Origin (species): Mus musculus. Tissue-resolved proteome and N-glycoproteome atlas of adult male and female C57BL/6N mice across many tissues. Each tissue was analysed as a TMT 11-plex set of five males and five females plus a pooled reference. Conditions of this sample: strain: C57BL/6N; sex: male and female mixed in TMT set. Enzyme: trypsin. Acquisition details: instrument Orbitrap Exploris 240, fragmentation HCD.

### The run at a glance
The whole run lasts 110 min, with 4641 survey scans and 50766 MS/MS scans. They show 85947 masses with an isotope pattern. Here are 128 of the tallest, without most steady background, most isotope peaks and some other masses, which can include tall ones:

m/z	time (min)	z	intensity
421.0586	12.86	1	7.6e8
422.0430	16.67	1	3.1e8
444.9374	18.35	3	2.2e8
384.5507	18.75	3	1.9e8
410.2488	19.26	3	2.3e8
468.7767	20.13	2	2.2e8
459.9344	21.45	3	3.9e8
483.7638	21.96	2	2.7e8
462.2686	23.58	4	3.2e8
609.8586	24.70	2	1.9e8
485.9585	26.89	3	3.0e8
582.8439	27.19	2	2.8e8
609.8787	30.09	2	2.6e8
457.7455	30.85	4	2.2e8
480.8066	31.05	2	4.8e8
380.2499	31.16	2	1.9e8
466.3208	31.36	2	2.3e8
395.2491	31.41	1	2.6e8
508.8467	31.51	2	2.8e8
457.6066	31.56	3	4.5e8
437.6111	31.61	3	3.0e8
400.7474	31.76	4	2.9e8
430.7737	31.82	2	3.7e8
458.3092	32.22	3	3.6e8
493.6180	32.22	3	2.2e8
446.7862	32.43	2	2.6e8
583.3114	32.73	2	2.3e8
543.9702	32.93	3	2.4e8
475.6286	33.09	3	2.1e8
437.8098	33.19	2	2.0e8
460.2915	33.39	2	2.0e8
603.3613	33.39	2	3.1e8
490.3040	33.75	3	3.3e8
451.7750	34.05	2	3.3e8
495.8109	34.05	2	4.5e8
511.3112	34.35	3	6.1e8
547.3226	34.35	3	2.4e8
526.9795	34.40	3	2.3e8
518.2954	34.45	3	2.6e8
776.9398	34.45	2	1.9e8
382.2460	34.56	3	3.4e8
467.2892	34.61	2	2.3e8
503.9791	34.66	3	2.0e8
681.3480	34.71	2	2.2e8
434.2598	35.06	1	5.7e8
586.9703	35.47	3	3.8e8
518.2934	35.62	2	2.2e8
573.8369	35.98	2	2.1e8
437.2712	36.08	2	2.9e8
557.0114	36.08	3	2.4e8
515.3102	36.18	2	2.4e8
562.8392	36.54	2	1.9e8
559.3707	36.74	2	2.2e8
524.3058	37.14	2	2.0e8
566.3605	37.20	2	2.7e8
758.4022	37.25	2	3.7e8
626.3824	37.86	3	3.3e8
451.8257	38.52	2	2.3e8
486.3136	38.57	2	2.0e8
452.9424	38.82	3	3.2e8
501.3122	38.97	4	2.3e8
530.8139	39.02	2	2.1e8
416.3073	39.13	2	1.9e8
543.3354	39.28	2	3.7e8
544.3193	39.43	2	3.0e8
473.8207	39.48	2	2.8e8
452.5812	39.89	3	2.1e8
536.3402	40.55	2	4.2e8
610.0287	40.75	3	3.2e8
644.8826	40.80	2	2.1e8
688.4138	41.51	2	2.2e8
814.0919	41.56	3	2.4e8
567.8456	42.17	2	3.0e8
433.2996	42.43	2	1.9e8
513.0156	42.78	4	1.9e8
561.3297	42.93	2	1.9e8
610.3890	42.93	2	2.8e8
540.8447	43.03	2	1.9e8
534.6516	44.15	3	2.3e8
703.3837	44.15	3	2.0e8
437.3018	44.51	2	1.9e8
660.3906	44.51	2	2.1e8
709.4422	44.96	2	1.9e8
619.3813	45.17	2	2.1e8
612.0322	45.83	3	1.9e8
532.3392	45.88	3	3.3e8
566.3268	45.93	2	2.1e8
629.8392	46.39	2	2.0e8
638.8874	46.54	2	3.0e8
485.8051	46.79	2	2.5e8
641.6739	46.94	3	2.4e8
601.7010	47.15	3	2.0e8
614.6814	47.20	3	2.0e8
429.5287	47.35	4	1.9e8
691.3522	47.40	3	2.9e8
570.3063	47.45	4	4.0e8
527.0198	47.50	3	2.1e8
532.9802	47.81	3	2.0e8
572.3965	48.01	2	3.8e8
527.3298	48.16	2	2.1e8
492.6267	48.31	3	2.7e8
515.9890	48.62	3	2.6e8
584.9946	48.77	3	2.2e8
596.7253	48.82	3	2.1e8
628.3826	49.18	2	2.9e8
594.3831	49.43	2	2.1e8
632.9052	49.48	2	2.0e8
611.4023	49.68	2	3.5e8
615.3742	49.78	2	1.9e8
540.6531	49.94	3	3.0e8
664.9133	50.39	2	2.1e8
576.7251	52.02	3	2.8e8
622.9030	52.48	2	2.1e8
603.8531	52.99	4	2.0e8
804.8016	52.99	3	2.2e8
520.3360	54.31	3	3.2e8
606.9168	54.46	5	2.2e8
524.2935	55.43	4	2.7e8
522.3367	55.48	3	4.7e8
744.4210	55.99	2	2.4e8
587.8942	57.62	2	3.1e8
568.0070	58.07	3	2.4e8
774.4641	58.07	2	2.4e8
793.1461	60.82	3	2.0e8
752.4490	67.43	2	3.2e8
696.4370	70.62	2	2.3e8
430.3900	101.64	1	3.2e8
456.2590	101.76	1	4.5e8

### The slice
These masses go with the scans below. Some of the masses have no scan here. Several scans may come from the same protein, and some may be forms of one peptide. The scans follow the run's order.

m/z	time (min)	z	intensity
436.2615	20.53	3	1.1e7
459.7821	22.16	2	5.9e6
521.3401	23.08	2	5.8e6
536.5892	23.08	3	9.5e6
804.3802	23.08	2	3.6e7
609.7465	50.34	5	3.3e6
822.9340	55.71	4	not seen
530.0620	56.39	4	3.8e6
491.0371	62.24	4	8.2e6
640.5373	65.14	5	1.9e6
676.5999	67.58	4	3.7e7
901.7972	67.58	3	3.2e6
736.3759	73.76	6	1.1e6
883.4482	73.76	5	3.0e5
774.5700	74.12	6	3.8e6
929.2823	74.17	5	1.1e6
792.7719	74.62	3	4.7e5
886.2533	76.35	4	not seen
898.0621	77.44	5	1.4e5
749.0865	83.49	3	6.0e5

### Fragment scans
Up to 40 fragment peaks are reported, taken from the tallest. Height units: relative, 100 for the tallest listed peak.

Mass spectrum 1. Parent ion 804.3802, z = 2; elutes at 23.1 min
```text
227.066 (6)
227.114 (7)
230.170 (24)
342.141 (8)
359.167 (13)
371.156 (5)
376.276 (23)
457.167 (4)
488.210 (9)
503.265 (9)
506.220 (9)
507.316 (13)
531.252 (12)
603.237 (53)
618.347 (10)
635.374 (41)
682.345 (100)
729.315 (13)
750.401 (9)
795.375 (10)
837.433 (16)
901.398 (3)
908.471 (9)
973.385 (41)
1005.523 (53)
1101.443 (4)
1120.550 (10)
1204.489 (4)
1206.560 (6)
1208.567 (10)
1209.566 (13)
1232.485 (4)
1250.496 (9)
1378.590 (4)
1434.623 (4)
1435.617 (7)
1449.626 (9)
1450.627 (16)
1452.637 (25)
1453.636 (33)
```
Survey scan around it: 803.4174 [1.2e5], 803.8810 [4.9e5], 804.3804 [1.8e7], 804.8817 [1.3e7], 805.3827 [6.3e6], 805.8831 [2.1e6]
Peaks accounted for: {"y1 +K[+229.1629]": 376.276, "y2 +M": 507.316, "y3 +Q": 635.374, "y4 +D": 750.401, "y5 +S": 837.433, "y6 +A": 908.471, "y7 +P": 1005.523, "y7^2": 503.265, "y8 +D": 1120.550, "y10^2 +SR": 682.345, "b4": 488.210, "b5 +D": 603.237, "b9": 973.385, "b10 +Q": 1101.443, "b11 +M": 1232.485, "y3-NH3": 618.347, "b2-H2O": 227.066, "a11": 1204.489, "p-H2O^2": 795.375, "internal DSR": 359.167, "internal DPAS": 371.156, "tag ion": 230.170}
Best match: [+42.0106]-SDSRDPASDQMK[+229.1629]
Certainty: 0.99

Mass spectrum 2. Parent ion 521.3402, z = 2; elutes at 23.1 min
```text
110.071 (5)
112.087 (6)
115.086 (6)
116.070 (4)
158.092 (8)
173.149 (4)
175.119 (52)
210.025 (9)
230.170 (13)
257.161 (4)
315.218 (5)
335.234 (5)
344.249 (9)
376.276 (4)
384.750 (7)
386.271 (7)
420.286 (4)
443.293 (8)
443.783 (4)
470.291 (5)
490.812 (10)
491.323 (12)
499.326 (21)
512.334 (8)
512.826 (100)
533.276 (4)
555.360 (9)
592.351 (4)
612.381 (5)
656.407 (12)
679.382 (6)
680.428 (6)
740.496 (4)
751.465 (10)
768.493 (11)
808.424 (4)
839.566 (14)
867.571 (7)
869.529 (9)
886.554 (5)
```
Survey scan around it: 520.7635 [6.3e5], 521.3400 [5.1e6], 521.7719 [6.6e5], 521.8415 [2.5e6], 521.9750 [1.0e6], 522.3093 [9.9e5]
Peaks accounted for: {"y1 +R": 175.119, "y5": 555.360, "y6 +T": 656.407, "b1 +[+229.1629]-R": 386.271, "b5": 768.493, "b5^2": 384.750, "y1-NH3": 158.092, "y2-NH3": 257.161, "b2-NH3": 470.291, "b4-NH3": 680.428, "b5-NH3": 751.465, "a5": 740.496, "p-H2O^2": 512.334, "p-NH3^2": 512.826, "imm R-NH3": 112.087, "tag ion": 230.170}
Best match: [+229.1629]-RTPIAVR
Certainty: 0.98

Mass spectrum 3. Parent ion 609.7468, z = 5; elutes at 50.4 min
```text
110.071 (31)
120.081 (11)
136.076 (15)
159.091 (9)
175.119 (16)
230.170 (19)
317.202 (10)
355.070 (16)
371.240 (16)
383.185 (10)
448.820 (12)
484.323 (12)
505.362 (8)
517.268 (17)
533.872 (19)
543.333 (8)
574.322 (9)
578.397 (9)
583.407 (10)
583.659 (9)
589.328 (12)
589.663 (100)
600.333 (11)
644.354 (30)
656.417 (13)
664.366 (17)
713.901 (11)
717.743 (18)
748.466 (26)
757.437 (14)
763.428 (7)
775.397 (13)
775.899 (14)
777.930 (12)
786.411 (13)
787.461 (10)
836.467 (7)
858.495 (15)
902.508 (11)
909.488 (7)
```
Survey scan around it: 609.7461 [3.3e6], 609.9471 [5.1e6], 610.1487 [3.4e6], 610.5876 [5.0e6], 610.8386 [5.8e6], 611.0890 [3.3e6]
Peaks accounted for: {"y1 +R": 175.119, "y3 +PV": 371.240, "y4 +L": 484.323, "y5 +C[+57.0215]": 644.354, "y6 +L": 757.437, "y13^2": 775.397, "y13^3": 517.268, "b4^2": 448.820, "b5^2 +I": 505.362, "b6^2 +G": 533.872, "b7^2 +V": 583.407, "b10^2 +NTD": 748.466, "b16^3": 717.743, "b17^3 +H": 763.428, "imm H": 110.071, "tag ion": 230.170, "y13^2 M+1": 775.899}
Best match: [+229.1629]-LK[+229.1629]PVIGVNTDPERSEGHLC[+57.0215]LPVR
Certainty: 0.99

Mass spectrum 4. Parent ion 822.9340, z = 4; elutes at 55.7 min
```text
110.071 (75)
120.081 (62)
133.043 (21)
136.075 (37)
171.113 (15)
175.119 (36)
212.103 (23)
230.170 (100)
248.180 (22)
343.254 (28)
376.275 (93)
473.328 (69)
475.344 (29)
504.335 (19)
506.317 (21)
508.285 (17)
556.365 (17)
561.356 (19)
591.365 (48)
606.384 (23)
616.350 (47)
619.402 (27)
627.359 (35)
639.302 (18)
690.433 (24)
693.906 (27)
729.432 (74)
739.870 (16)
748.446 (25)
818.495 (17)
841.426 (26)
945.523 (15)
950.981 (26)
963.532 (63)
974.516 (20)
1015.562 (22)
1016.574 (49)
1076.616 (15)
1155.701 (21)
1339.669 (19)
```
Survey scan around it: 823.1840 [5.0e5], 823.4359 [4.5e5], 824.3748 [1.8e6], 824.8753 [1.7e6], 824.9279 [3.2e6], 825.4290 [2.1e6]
Peaks accounted for: {"y1 +R": 175.119, "y7": 841.426, "y11": 1339.669, "y16^2": 950.981, "b1 +[+229.1629]-L": 343.254, "b2 +Y": 506.317, "b3 +L": 619.402, "b4 +E": 748.446, "b7 +GTG": 963.532, "b8 +I": 1076.616, "b7-H2O": 945.523, "imm H": 110.071, "imm Y": 136.075, "tag ion": 230.170}
Best match: [+229.1629]-LYLEGTGINPTPVDLHEQQLSLNQHSR
Certainty: 0.90

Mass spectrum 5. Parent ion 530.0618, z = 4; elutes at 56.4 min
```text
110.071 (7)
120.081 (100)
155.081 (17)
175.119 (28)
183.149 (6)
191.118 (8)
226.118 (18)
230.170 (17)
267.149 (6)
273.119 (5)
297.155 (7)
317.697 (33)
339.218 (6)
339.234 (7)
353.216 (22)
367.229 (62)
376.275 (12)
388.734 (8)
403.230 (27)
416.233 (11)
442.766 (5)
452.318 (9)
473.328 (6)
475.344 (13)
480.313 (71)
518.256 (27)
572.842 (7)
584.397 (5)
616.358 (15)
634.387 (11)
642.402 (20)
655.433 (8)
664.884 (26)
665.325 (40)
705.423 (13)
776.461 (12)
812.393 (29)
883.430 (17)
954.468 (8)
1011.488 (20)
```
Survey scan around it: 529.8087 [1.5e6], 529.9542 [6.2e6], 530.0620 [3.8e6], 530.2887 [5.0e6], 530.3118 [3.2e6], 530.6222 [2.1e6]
Peaks accounted for: {"y1 +R": 175.119, "y5^2": 442.766, "y7^2 +FI": 572.842, "y8^2 +S": 616.358, "y9^2 +P": 664.884, "b2 +[+229.1629]-DA": 416.233, "b4 +IL": 642.402, "imm H": 110.071, "imm F": 120.081, "tag ion": 230.170}
Best match: [+229.1629]-DAILFPSFIHSQK[+229.1629]R
Certainty: 0.50
Next best: [+229.1629]-DALLFPSFIHSQK[+229.1629]R (prob. 0.50)
Mass alone cannot separate the I and L versions.
Probably co-isolated: [+229.1629]-HIPGAAFFDIDR (3+), giving y3 403.230, b2 480.313, y4 518.256, b4 634.387, y5 665.325, b5 705.423, b6 776.461, y6 812.393, y7 883.430, y8 954.468, y9 1011.488

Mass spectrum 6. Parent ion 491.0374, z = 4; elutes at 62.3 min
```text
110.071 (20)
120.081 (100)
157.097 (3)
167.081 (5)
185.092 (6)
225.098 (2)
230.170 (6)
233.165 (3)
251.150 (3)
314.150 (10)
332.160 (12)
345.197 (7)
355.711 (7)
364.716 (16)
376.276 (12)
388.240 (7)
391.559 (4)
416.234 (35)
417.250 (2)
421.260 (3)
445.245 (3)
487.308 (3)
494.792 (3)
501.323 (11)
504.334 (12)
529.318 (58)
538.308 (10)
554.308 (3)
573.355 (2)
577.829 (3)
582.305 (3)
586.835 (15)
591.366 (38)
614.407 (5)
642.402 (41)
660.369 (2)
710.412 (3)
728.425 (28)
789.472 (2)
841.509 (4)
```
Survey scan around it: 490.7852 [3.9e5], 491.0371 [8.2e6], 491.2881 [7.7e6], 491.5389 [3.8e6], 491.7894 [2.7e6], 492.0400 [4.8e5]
Peaks accounted for: {"y1 +K[+229.1629]": 376.276, "y2 +Q": 504.334, "y3 +S": 591.366, "y4 +H": 728.425, "y4^2": 364.716, "y5 +I": 841.509, "y5^2": 421.260, "y6^2 +F": 494.792, "y7^2 +S": 538.308, "y8^2 +P": 586.835, "y8^3": 391.559, "y9^2 +F": 660.369, "b1 +[+229.1629]-D": 345.197, "b2 +A": 416.234, "b3 +I": 529.318, "b4 +L": 642.402, "b5 +F": 789.472, "y2-NH3": 487.308, "y3-H2O": 573.355, "y4-H2O": 710.412, "y4-H2O^2": 355.711, "y8-H2O^2": 577.829, "a2": 388.240, "a3": 501.323, "a4": 614.407, "internal PS-CO": 157.097, "internal PS-H2O": 167.081, "internal PS": 185.092, "internal HS": 225.098, "internal IH": 251.150, "internal FPS-H2O": 314.150, "internal FPS": 332.160, "internal LFPS": 445.245, "internal PSFIH": 582.305, "imm H": 110.071, "imm F": 120.081, "tag ion": 230.170}
Best match: [+229.1629]-DAILFPSFIHSQK[+229.1629]
Certainty: 0.50
Next best: [+229.1629]-DALLFPSFIHSQK[+229.1629] (prob. 0.50)
Mass alone cannot separate the I and L versions.

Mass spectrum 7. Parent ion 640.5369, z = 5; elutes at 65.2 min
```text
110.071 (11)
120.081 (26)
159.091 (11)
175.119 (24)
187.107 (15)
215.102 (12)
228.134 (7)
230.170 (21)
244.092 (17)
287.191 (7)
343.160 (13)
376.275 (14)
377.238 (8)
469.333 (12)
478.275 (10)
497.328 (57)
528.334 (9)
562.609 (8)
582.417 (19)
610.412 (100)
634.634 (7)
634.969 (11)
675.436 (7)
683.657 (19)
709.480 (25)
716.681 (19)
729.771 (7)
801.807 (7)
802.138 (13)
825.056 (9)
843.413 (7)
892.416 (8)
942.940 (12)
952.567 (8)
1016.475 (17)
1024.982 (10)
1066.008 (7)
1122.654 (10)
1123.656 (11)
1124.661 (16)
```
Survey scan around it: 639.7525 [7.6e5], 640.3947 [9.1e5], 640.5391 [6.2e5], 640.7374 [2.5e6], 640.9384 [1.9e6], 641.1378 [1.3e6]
Peaks accounted for: {"y1 +R": 175.119, "y7^2": 478.275, "y13^2": 843.413, "y13^3": 562.609, "y15^3 +TD": 634.634, "y16^2 +F": 1024.982, "y16^3": 683.657, "y17^3 +V": 716.681, "b1 +[+229.1629]-G": 287.191, "b3 +PL": 497.328, "b4 +L": 610.412, "b5 +V": 709.480, "b7 +QD": 952.567, "y14-NH3^2": 892.416, "y15-NH3^2": 942.940, "y16-NH3^2": 1016.475, "y17-NH3^2": 1066.008, "a3": 469.333, "a4": 582.417, "internal DV-CO": 187.107, "internal DV": 215.102, "internal VQ": 228.134, "internal QD": 244.092, "internal VQD": 343.160, "imm H": 110.071, "imm F": 120.081, "tag ion": 230.170, "y15^3 M+1": 634.969}
Best match: [+229.1629]-GPLLVQDVVFTDEMAHFDRERIPER
Certainty: 0.90

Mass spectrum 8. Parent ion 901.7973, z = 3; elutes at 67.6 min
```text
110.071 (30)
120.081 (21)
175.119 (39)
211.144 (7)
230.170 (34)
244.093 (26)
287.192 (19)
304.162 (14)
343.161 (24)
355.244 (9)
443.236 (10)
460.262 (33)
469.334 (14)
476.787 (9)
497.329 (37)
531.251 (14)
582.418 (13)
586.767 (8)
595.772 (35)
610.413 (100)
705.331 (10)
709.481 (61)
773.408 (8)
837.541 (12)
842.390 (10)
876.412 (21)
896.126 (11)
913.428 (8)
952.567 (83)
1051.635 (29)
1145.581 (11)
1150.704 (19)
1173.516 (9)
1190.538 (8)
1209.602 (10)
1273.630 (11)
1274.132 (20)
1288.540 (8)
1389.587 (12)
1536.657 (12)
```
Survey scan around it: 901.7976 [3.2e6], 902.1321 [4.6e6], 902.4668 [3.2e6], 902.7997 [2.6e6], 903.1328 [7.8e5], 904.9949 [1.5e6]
Against scan 7, the neutral mass is about 495.28 Da lighter. The peaks in common include that scan's b1, b3, b4, b5, b7 and y1. Moved by the same mass, divided by the ion's charge: scan 7's y13^2 to 595.772 (y9^2 here).
Peaks accounted for: {"y1 +R": 175.119, "y2 +E": 304.162, "y3 +R": 460.262, "y8^2": 531.251, "y9 +E": 1190.538, "y9^2": 595.772, "y14^2": 876.412, "b1 +[+229.1629]-G": 287.192, "b3 +PL": 497.329, "b4 +L": 610.413, "b5 +V": 709.481, "b6 +Q": 837.541, "b7 +D": 952.567, "b8 +V": 1051.635, "b9 +V": 1150.704, "y3-NH3": 443.236, "y5-NH3": 705.331, "y6-NH3": 842.390, "y7-NH3": 913.428, "y9-NH3": 1173.516, "y9-H2O^2": 586.767, "y10-NH3": 1288.540, "y11-NH3": 1389.587, "y12-NH3": 1536.657, "a3": 469.334, "a4": 582.418, "p-NH3^3": 896.126, "internal PL": 211.144, "internal QD": 244.093, "internal VQD": 343.161, "imm H": 110.071, "imm F": 120.081, "tag ion": 230.170}
Best match: [+229.1629]-GPLLVQDVVFTDEMAHFDRER
Certainty: 0.99

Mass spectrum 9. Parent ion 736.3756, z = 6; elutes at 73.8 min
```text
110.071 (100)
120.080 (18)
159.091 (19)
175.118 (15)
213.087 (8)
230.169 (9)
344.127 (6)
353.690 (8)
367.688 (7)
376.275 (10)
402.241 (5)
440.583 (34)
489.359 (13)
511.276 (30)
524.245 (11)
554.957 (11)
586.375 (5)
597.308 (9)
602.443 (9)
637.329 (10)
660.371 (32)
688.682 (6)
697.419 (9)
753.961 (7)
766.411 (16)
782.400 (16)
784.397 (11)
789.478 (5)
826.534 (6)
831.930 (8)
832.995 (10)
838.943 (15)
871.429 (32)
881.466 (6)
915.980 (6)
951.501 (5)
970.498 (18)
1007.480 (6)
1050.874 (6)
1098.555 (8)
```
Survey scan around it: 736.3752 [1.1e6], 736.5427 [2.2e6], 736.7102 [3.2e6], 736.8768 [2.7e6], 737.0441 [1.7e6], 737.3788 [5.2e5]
Peaks accounted for: {"y1 +R": 175.118, "y4 +FSD": 524.245, "y5 +L": 637.329, "y6 +F": 784.397, "y7 +S": 871.429, "y8 +V": 970.498, "y9 +Q": 1098.555, "b5": 597.308, "b6^2 +H": 367.688, "b8^3 +LK[+229.1629]": 402.241, "b9^2 +D": 660.371, "b9^3": 440.583, "b11^2 +PD": 766.411, "b11^3": 511.276, "b12^2 +M": 831.930, "b12^3": 554.957, "b13^2 +V": 881.466, "internal DP": 213.087, "internal PDM": 344.127, "internal LK[+229.1629]D": 586.375, "imm H": 110.071, "imm F": 120.080, "imm W": 159.091, "tag ion": 230.169}
Best match: RNPQTHLK[+229.1629]DPDMVWDFWSLRPESLHQVSFLFSDR
Certainty: 0.90

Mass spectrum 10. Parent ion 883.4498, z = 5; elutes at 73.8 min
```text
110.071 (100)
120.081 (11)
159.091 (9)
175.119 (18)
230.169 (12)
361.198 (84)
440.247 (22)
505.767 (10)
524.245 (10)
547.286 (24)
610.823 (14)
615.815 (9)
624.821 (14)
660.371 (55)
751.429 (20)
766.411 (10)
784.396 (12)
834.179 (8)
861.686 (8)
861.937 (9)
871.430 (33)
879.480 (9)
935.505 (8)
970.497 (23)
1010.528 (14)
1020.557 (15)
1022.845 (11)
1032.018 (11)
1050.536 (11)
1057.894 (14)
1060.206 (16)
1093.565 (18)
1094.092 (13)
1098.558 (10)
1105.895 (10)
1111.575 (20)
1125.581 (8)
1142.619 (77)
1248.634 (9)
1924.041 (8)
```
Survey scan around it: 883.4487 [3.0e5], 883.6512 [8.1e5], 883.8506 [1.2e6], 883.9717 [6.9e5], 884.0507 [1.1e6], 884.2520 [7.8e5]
Same neutral mass as scan 9, in a different charge state and at about the same time. Recurring here: scan 9's b9^2, b11^2, y1, y4, y6, y7, y8 and y9.
Peaks accounted for: {"y1 +R": 175.119, "y4 +FSD": 524.245, "y6 +FL": 784.396, "y7 +S": 871.430, "y8 +V": 970.497, "y9 +Q": 1098.558, "b9^2": 660.371, "b11^2 +PD": 766.411, "b15^2": 1032.018, "b24^3": 1060.206, "b25^3 +H": 1105.895, "y18-H2O^2": 1093.565, "imm H": 110.071, "imm F": 120.081, "imm W": 159.091, "tag ion": 230.169}
Best match: RNPQTHLK[+229.1629]DPDMVWDFWSLRPESLHQVSFLFSDR
Certainty: 0.90

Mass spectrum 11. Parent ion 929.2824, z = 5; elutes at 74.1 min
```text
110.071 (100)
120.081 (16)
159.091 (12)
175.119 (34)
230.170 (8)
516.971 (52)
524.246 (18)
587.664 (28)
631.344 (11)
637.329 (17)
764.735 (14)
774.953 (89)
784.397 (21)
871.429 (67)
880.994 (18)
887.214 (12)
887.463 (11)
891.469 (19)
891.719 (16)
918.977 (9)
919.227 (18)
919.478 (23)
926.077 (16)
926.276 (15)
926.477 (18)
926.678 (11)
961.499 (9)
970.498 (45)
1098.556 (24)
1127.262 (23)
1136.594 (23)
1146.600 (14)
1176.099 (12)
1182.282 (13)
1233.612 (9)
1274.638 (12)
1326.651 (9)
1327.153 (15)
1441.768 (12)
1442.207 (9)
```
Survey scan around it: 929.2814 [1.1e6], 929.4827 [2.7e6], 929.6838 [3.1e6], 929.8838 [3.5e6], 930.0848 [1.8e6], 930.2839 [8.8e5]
Compared with scan 10, the neutral mass is about 229.16 Da heavier. The peaks in common include that scan's y1, y4, y6, y7, y8 and y9. Shifted by that mass, divided by the ion's charge: scan 10's b9^2 to 774.953, b11^2 to 880.994, b15^2 to 1146.600, b24^3 to 1136.594, b25^3 to 1182.282.
Peaks accounted for: {"y1 +R": 175.119, "y4 +FSD": 524.246, "y5 +L": 637.329, "y6 +F": 784.397, "y7 +S": 871.429, "y8 +V": 970.498, "y9 +Q": 1098.556, "y19^2": 1176.099, "y20^2 +D": 1233.612, "y21^2 +W": 1326.651, "b9^2": 774.953, "b9^3": 516.971, "b11^2 +PD": 880.994, "b11^3": 587.664, "b12^3 +M": 631.344, "b15^2 +VWD": 1146.600, "b15^3": 764.735, "b24^3": 1136.594, "b25^3 +H": 1182.282, "imm H": 110.071, "imm F": 120.081, "imm W": 159.091, "tag ion": 230.170, "y21^2 M+1": 1327.153}
Best match: [+229.1629]-RNPQTHLK[+229.1629]DPDMVWDFWSLRPESLHQVSFLFSDR
Certainty: 0.90

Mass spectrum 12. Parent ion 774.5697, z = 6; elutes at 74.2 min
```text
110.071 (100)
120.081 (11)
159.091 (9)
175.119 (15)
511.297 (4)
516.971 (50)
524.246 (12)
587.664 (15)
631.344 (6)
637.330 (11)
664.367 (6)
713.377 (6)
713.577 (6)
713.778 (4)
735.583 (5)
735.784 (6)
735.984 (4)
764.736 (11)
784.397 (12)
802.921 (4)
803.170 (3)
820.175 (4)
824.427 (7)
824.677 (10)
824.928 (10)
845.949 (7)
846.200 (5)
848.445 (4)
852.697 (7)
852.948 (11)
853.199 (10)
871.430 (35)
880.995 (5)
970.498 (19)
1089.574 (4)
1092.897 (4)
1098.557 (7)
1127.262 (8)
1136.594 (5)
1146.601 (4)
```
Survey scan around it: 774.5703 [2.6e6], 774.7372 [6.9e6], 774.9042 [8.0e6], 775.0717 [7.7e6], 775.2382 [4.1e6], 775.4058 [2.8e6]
The same neutral mass as scan 11, at another charge and at about the same time. Shared peaks include that scan's b24^3, y1, y4, y5, y6, y7, y8 and y9.
Peaks accounted for: {"y1 +R": 175.119, "y4 +FSD": 524.246, "y5 +L": 637.330, "y6 +F": 784.397, "y7 +S": 871.430, "y8 +V": 970.498, "y9 +Q": 1098.557, "b9^3": 516.971, "b11^2 +PD": 880.995, "b11^3": 587.664, "b12^3 +M": 631.344, "b13^3 +V": 664.367, "b15^2 +WD": 1146.601, "b15^3": 764.736, "b24^3": 1136.594, "imm H": 110.071, "imm F": 120.081, "imm W": 159.091}
Best match: [+229.1629]-RNPQTHLK[+229.1629]DPDMVWDFWSLRPESLHQVSFLFSDR
Certainty: 0.90

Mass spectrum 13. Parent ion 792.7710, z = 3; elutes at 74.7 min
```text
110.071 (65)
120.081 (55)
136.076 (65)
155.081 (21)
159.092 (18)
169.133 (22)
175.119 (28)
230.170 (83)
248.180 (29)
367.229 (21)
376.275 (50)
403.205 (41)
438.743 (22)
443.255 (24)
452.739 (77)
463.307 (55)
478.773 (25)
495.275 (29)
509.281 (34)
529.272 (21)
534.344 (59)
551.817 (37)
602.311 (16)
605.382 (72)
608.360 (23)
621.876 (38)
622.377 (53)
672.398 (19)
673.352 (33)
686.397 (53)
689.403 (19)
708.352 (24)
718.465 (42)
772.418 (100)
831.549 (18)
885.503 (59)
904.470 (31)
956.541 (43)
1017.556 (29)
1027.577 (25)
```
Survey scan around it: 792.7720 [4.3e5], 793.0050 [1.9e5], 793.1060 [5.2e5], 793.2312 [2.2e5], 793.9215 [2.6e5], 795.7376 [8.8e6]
Peaks accounted for: {"y1 +K[+229.1629]": 376.275, "y2 +S": 463.307, "y3 +A": 534.344, "y4 +A": 605.382, "y5 +L": 718.465, "y6 +L": 831.549, "b3 +[+229.1629]-WAD": 602.311, "b4 +A": 673.352, "b5 +V": 772.418, "b6 +I": 885.503, "b7 +A": 956.541, "b8 +A": 1027.577, "imm W": 159.092, "tag ion": 230.170}
Best match: [+229.1629]-WADAVIAAGGDGTMLLAASK[+229.1629]
Certainty: 0.99

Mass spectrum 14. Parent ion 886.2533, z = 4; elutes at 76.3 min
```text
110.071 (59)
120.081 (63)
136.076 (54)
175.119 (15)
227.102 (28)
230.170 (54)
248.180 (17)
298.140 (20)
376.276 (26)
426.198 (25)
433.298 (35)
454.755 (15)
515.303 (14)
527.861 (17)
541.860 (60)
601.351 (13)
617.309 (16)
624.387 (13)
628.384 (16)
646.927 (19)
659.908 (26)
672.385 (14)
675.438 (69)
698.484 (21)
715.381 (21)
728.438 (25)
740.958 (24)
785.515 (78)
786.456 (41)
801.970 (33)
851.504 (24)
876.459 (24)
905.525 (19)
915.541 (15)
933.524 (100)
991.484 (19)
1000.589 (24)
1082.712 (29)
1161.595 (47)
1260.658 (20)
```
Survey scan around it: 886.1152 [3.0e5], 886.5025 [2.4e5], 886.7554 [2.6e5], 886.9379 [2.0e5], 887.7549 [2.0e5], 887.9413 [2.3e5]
Peaks accounted for: {"y1 +K[+229.1629]": 376.276, "y2 +G": 433.298, "y8^2": 624.387, "y9^2 +A": 659.908, "y10^2 +H": 728.438, "y11^2 +F": 801.970, "y12^2 +V": 851.504, "y13^2 +Q": 915.541, "y15^2 +GL": 1000.589, "b3 +[+229.1629]-GVE": 515.303, "b4 +I": 628.384, "b6 +TG": 786.456, "b7 +F": 933.524, "a7": 905.525, "internal PE": 227.102, "internal PEA": 298.140, "internal PEAQ": 426.198, "imm H": 110.071, "imm F": 120.081, "tag ion": 230.170}
Best match: [+229.1629]-GVEITGFPEAQALGLQVFHAGTALK[+229.1629]DGK[+229.1629]
Certainty: 0.90

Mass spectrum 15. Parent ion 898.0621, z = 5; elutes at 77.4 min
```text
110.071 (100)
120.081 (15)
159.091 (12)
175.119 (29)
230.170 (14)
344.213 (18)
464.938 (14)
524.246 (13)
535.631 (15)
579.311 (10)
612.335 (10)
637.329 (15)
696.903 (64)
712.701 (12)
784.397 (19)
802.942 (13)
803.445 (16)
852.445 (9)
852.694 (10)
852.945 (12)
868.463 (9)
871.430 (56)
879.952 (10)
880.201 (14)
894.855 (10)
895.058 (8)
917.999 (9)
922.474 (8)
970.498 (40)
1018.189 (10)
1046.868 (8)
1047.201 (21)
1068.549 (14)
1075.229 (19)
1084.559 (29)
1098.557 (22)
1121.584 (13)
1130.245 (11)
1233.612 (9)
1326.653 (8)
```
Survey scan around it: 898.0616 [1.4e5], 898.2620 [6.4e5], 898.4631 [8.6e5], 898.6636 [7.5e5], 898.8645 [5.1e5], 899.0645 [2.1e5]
Against scan 10, this peptide measures about 73.06 Da heavier. Recurring here: that scan's y1, y4, y6, y7, y8 and y9. Shifted by that mass, divided by the ion's charge: that scan's b9^2 to 696.903 (b8^2 here), b11^2 to 802.942 (b10^2 here), b15^2 to 1068.549 (b14^2 here), b24^3 to 1084.559 (b23^3 here), b25^3 to 1130.245 (b24^3 here).
Peaks accounted for: {"y1 +R": 175.119, "y4 +FSD": 524.246, "y5 +L": 637.329, "y6 +F": 784.397, "y7 +S": 871.430, "y8 +V": 970.498, "y9 +Q": 1098.557, "y20^2": 1233.612, "y21^2 +W": 1326.653, "b1 +[+229.1629]-N": 344.213, "b8^2": 696.903, "b8^3": 464.938, "b10^2 +PD": 802.942, "b10^3": 535.631, "b11^2 +M": 868.463, "b11^3": 579.311, "b12^2 +V": 917.999, "b12^3": 612.335, "b14^2 +WD": 1068.549, "b14^3": 712.701, "b22^3": 1046.868, "b23^3 +L": 1084.559, "b24^3 +H": 1130.245, "imm H": 110.071, "imm F": 120.081, "imm W": 159.091, "tag ion": 230.170, "b10^2 M+1": 803.445, "b22^3 M+1": 1047.201}
Best match: [+229.1629]-NPQTHLK[+229.1629]DPDMVWDFWSLRPESLHQVSFLFSDR
Certainty: 0.99

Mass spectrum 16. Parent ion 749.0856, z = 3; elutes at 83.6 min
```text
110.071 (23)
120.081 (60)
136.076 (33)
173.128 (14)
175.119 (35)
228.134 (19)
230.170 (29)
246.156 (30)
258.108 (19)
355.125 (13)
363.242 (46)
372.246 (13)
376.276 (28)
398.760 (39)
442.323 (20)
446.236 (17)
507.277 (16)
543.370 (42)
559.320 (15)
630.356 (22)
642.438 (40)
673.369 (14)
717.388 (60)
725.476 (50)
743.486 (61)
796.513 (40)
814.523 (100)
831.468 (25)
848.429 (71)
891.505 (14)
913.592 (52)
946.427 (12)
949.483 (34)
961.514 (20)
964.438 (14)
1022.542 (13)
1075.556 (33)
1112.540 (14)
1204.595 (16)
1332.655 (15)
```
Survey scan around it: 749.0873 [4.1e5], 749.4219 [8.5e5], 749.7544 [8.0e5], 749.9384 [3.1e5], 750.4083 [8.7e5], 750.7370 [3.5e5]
Peaks accounted for: {"y1 +R": 175.119, "y2 +A": 246.156, "y4 +AE": 446.236, "y5 +L": 559.320, "y6 +A": 630.356, "y7 +S": 717.388, "y8 +M": 848.429, "y9 +L": 961.514, "y10 +N": 1075.556, "y11 +E": 1204.595, "y12 +Q": 1332.655, "b2 +[+229.1629]-VL": 442.323, "b3 +T": 543.370, "b4 +V": 642.438, "b5 +T": 743.486, "b6 +A": 814.523, "b7 +V": 913.592, "b5-H2O": 725.476, "b6-H2O": 796.513, "internal VQ": 228.134, "internal QE": 258.108, "tag ion": 230.170}
Best match: [+229.1629]-VLTVTAVQENLMSALAEAR
Certainty: 0.99

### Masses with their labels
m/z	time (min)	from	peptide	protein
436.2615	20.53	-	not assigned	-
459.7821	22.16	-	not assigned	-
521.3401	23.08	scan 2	[+229.1629]-RTPIAVR	Cat
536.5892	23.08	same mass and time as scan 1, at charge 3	[+42.0106]-SDSRDPASDQMK[+229.1629]	Cat
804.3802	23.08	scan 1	[+42.0106]-SDSRDPASDQMK[+229.1629]	Cat
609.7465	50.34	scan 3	[+229.1629]-LK[+229.1629]PVIGVNTDPERSEGHLC[+57.0215]LPVR	Nadk2
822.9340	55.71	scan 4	[+229.1629]-LYLEGTGINPTPVDLHEQQLSLNQHSR	Nadk2
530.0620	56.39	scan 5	[+229.1629]-DAILFPSFIHSQK[+229.1629]R (I or L uncertain)	Cat
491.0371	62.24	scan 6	[+229.1629]-DAILFPSFIHSQK[+229.1629] (I or L uncertain)	Cat
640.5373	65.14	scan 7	[+229.1629]-GPLLVQDVVFTDEMAHFDRERIPER	Cat
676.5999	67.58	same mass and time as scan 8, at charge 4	[+229.1629]-GPLLVQDVVFTDEMAHFDRER	Cat
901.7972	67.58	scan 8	[+229.1629]-GPLLVQDVVFTDEMAHFDRER	Cat
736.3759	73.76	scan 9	RNPQTHLK[+229.1629]DPDMVWDFWSLRPESLHQVSFLFSDR	Cat
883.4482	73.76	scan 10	RNPQTHLK[+229.1629]DPDMVWDFWSLRPESLHQVSFLFSDR	Cat
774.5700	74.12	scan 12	[+229.1629]-RNPQTHLK[+229.1629]DPDMVWDFWSLRPESLHQVSFLFSDR	Cat
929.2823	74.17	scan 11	[+229.1629]-RNPQTHLK[+229.1629]DPDMVWDFWSLRPESLHQVSFLFSDR	Cat
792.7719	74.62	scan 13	[+229.1629]-WADAVIAAGGDGTMLLAASK[+229.1629]	Nadk2
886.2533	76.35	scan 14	[+229.1629]-GVEITGFPEAQALGLQVFHAGTALK[+229.1629]DGK[+229.1629]	Gart
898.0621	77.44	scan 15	[+229.1629]-NPQTHLK[+229.1629]DPDMVWDFWSLRPESLHQVSFLFSDR	Cat
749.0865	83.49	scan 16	[+229.1629]-VLTVTAVQENLMSALAEAR	Gart

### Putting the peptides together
- Scans 1, 2, 5, 6, 7, 8, 9, 10, 11, 12 and 15: 8 peptides of Catalase (Cat, P24270). These scans cover residues 2-13, 48-72, 106-112 and 157-203 of its 527 residues.
- Scans 3, 4 and 13: 3 peptides of NAD kinase 2, mitochondrial (Nadk2, Q8C5H8). These scans cover residues 139-158, 163-185 and 212-238 of its 452 residues.
- Scans 14 and 16: 2 peptides of Trifunctional purine biosynthetic protein adenosine-3 (Gart, Q64737). These scans cover residues 351-378 and 386-404 of its 1010 residues.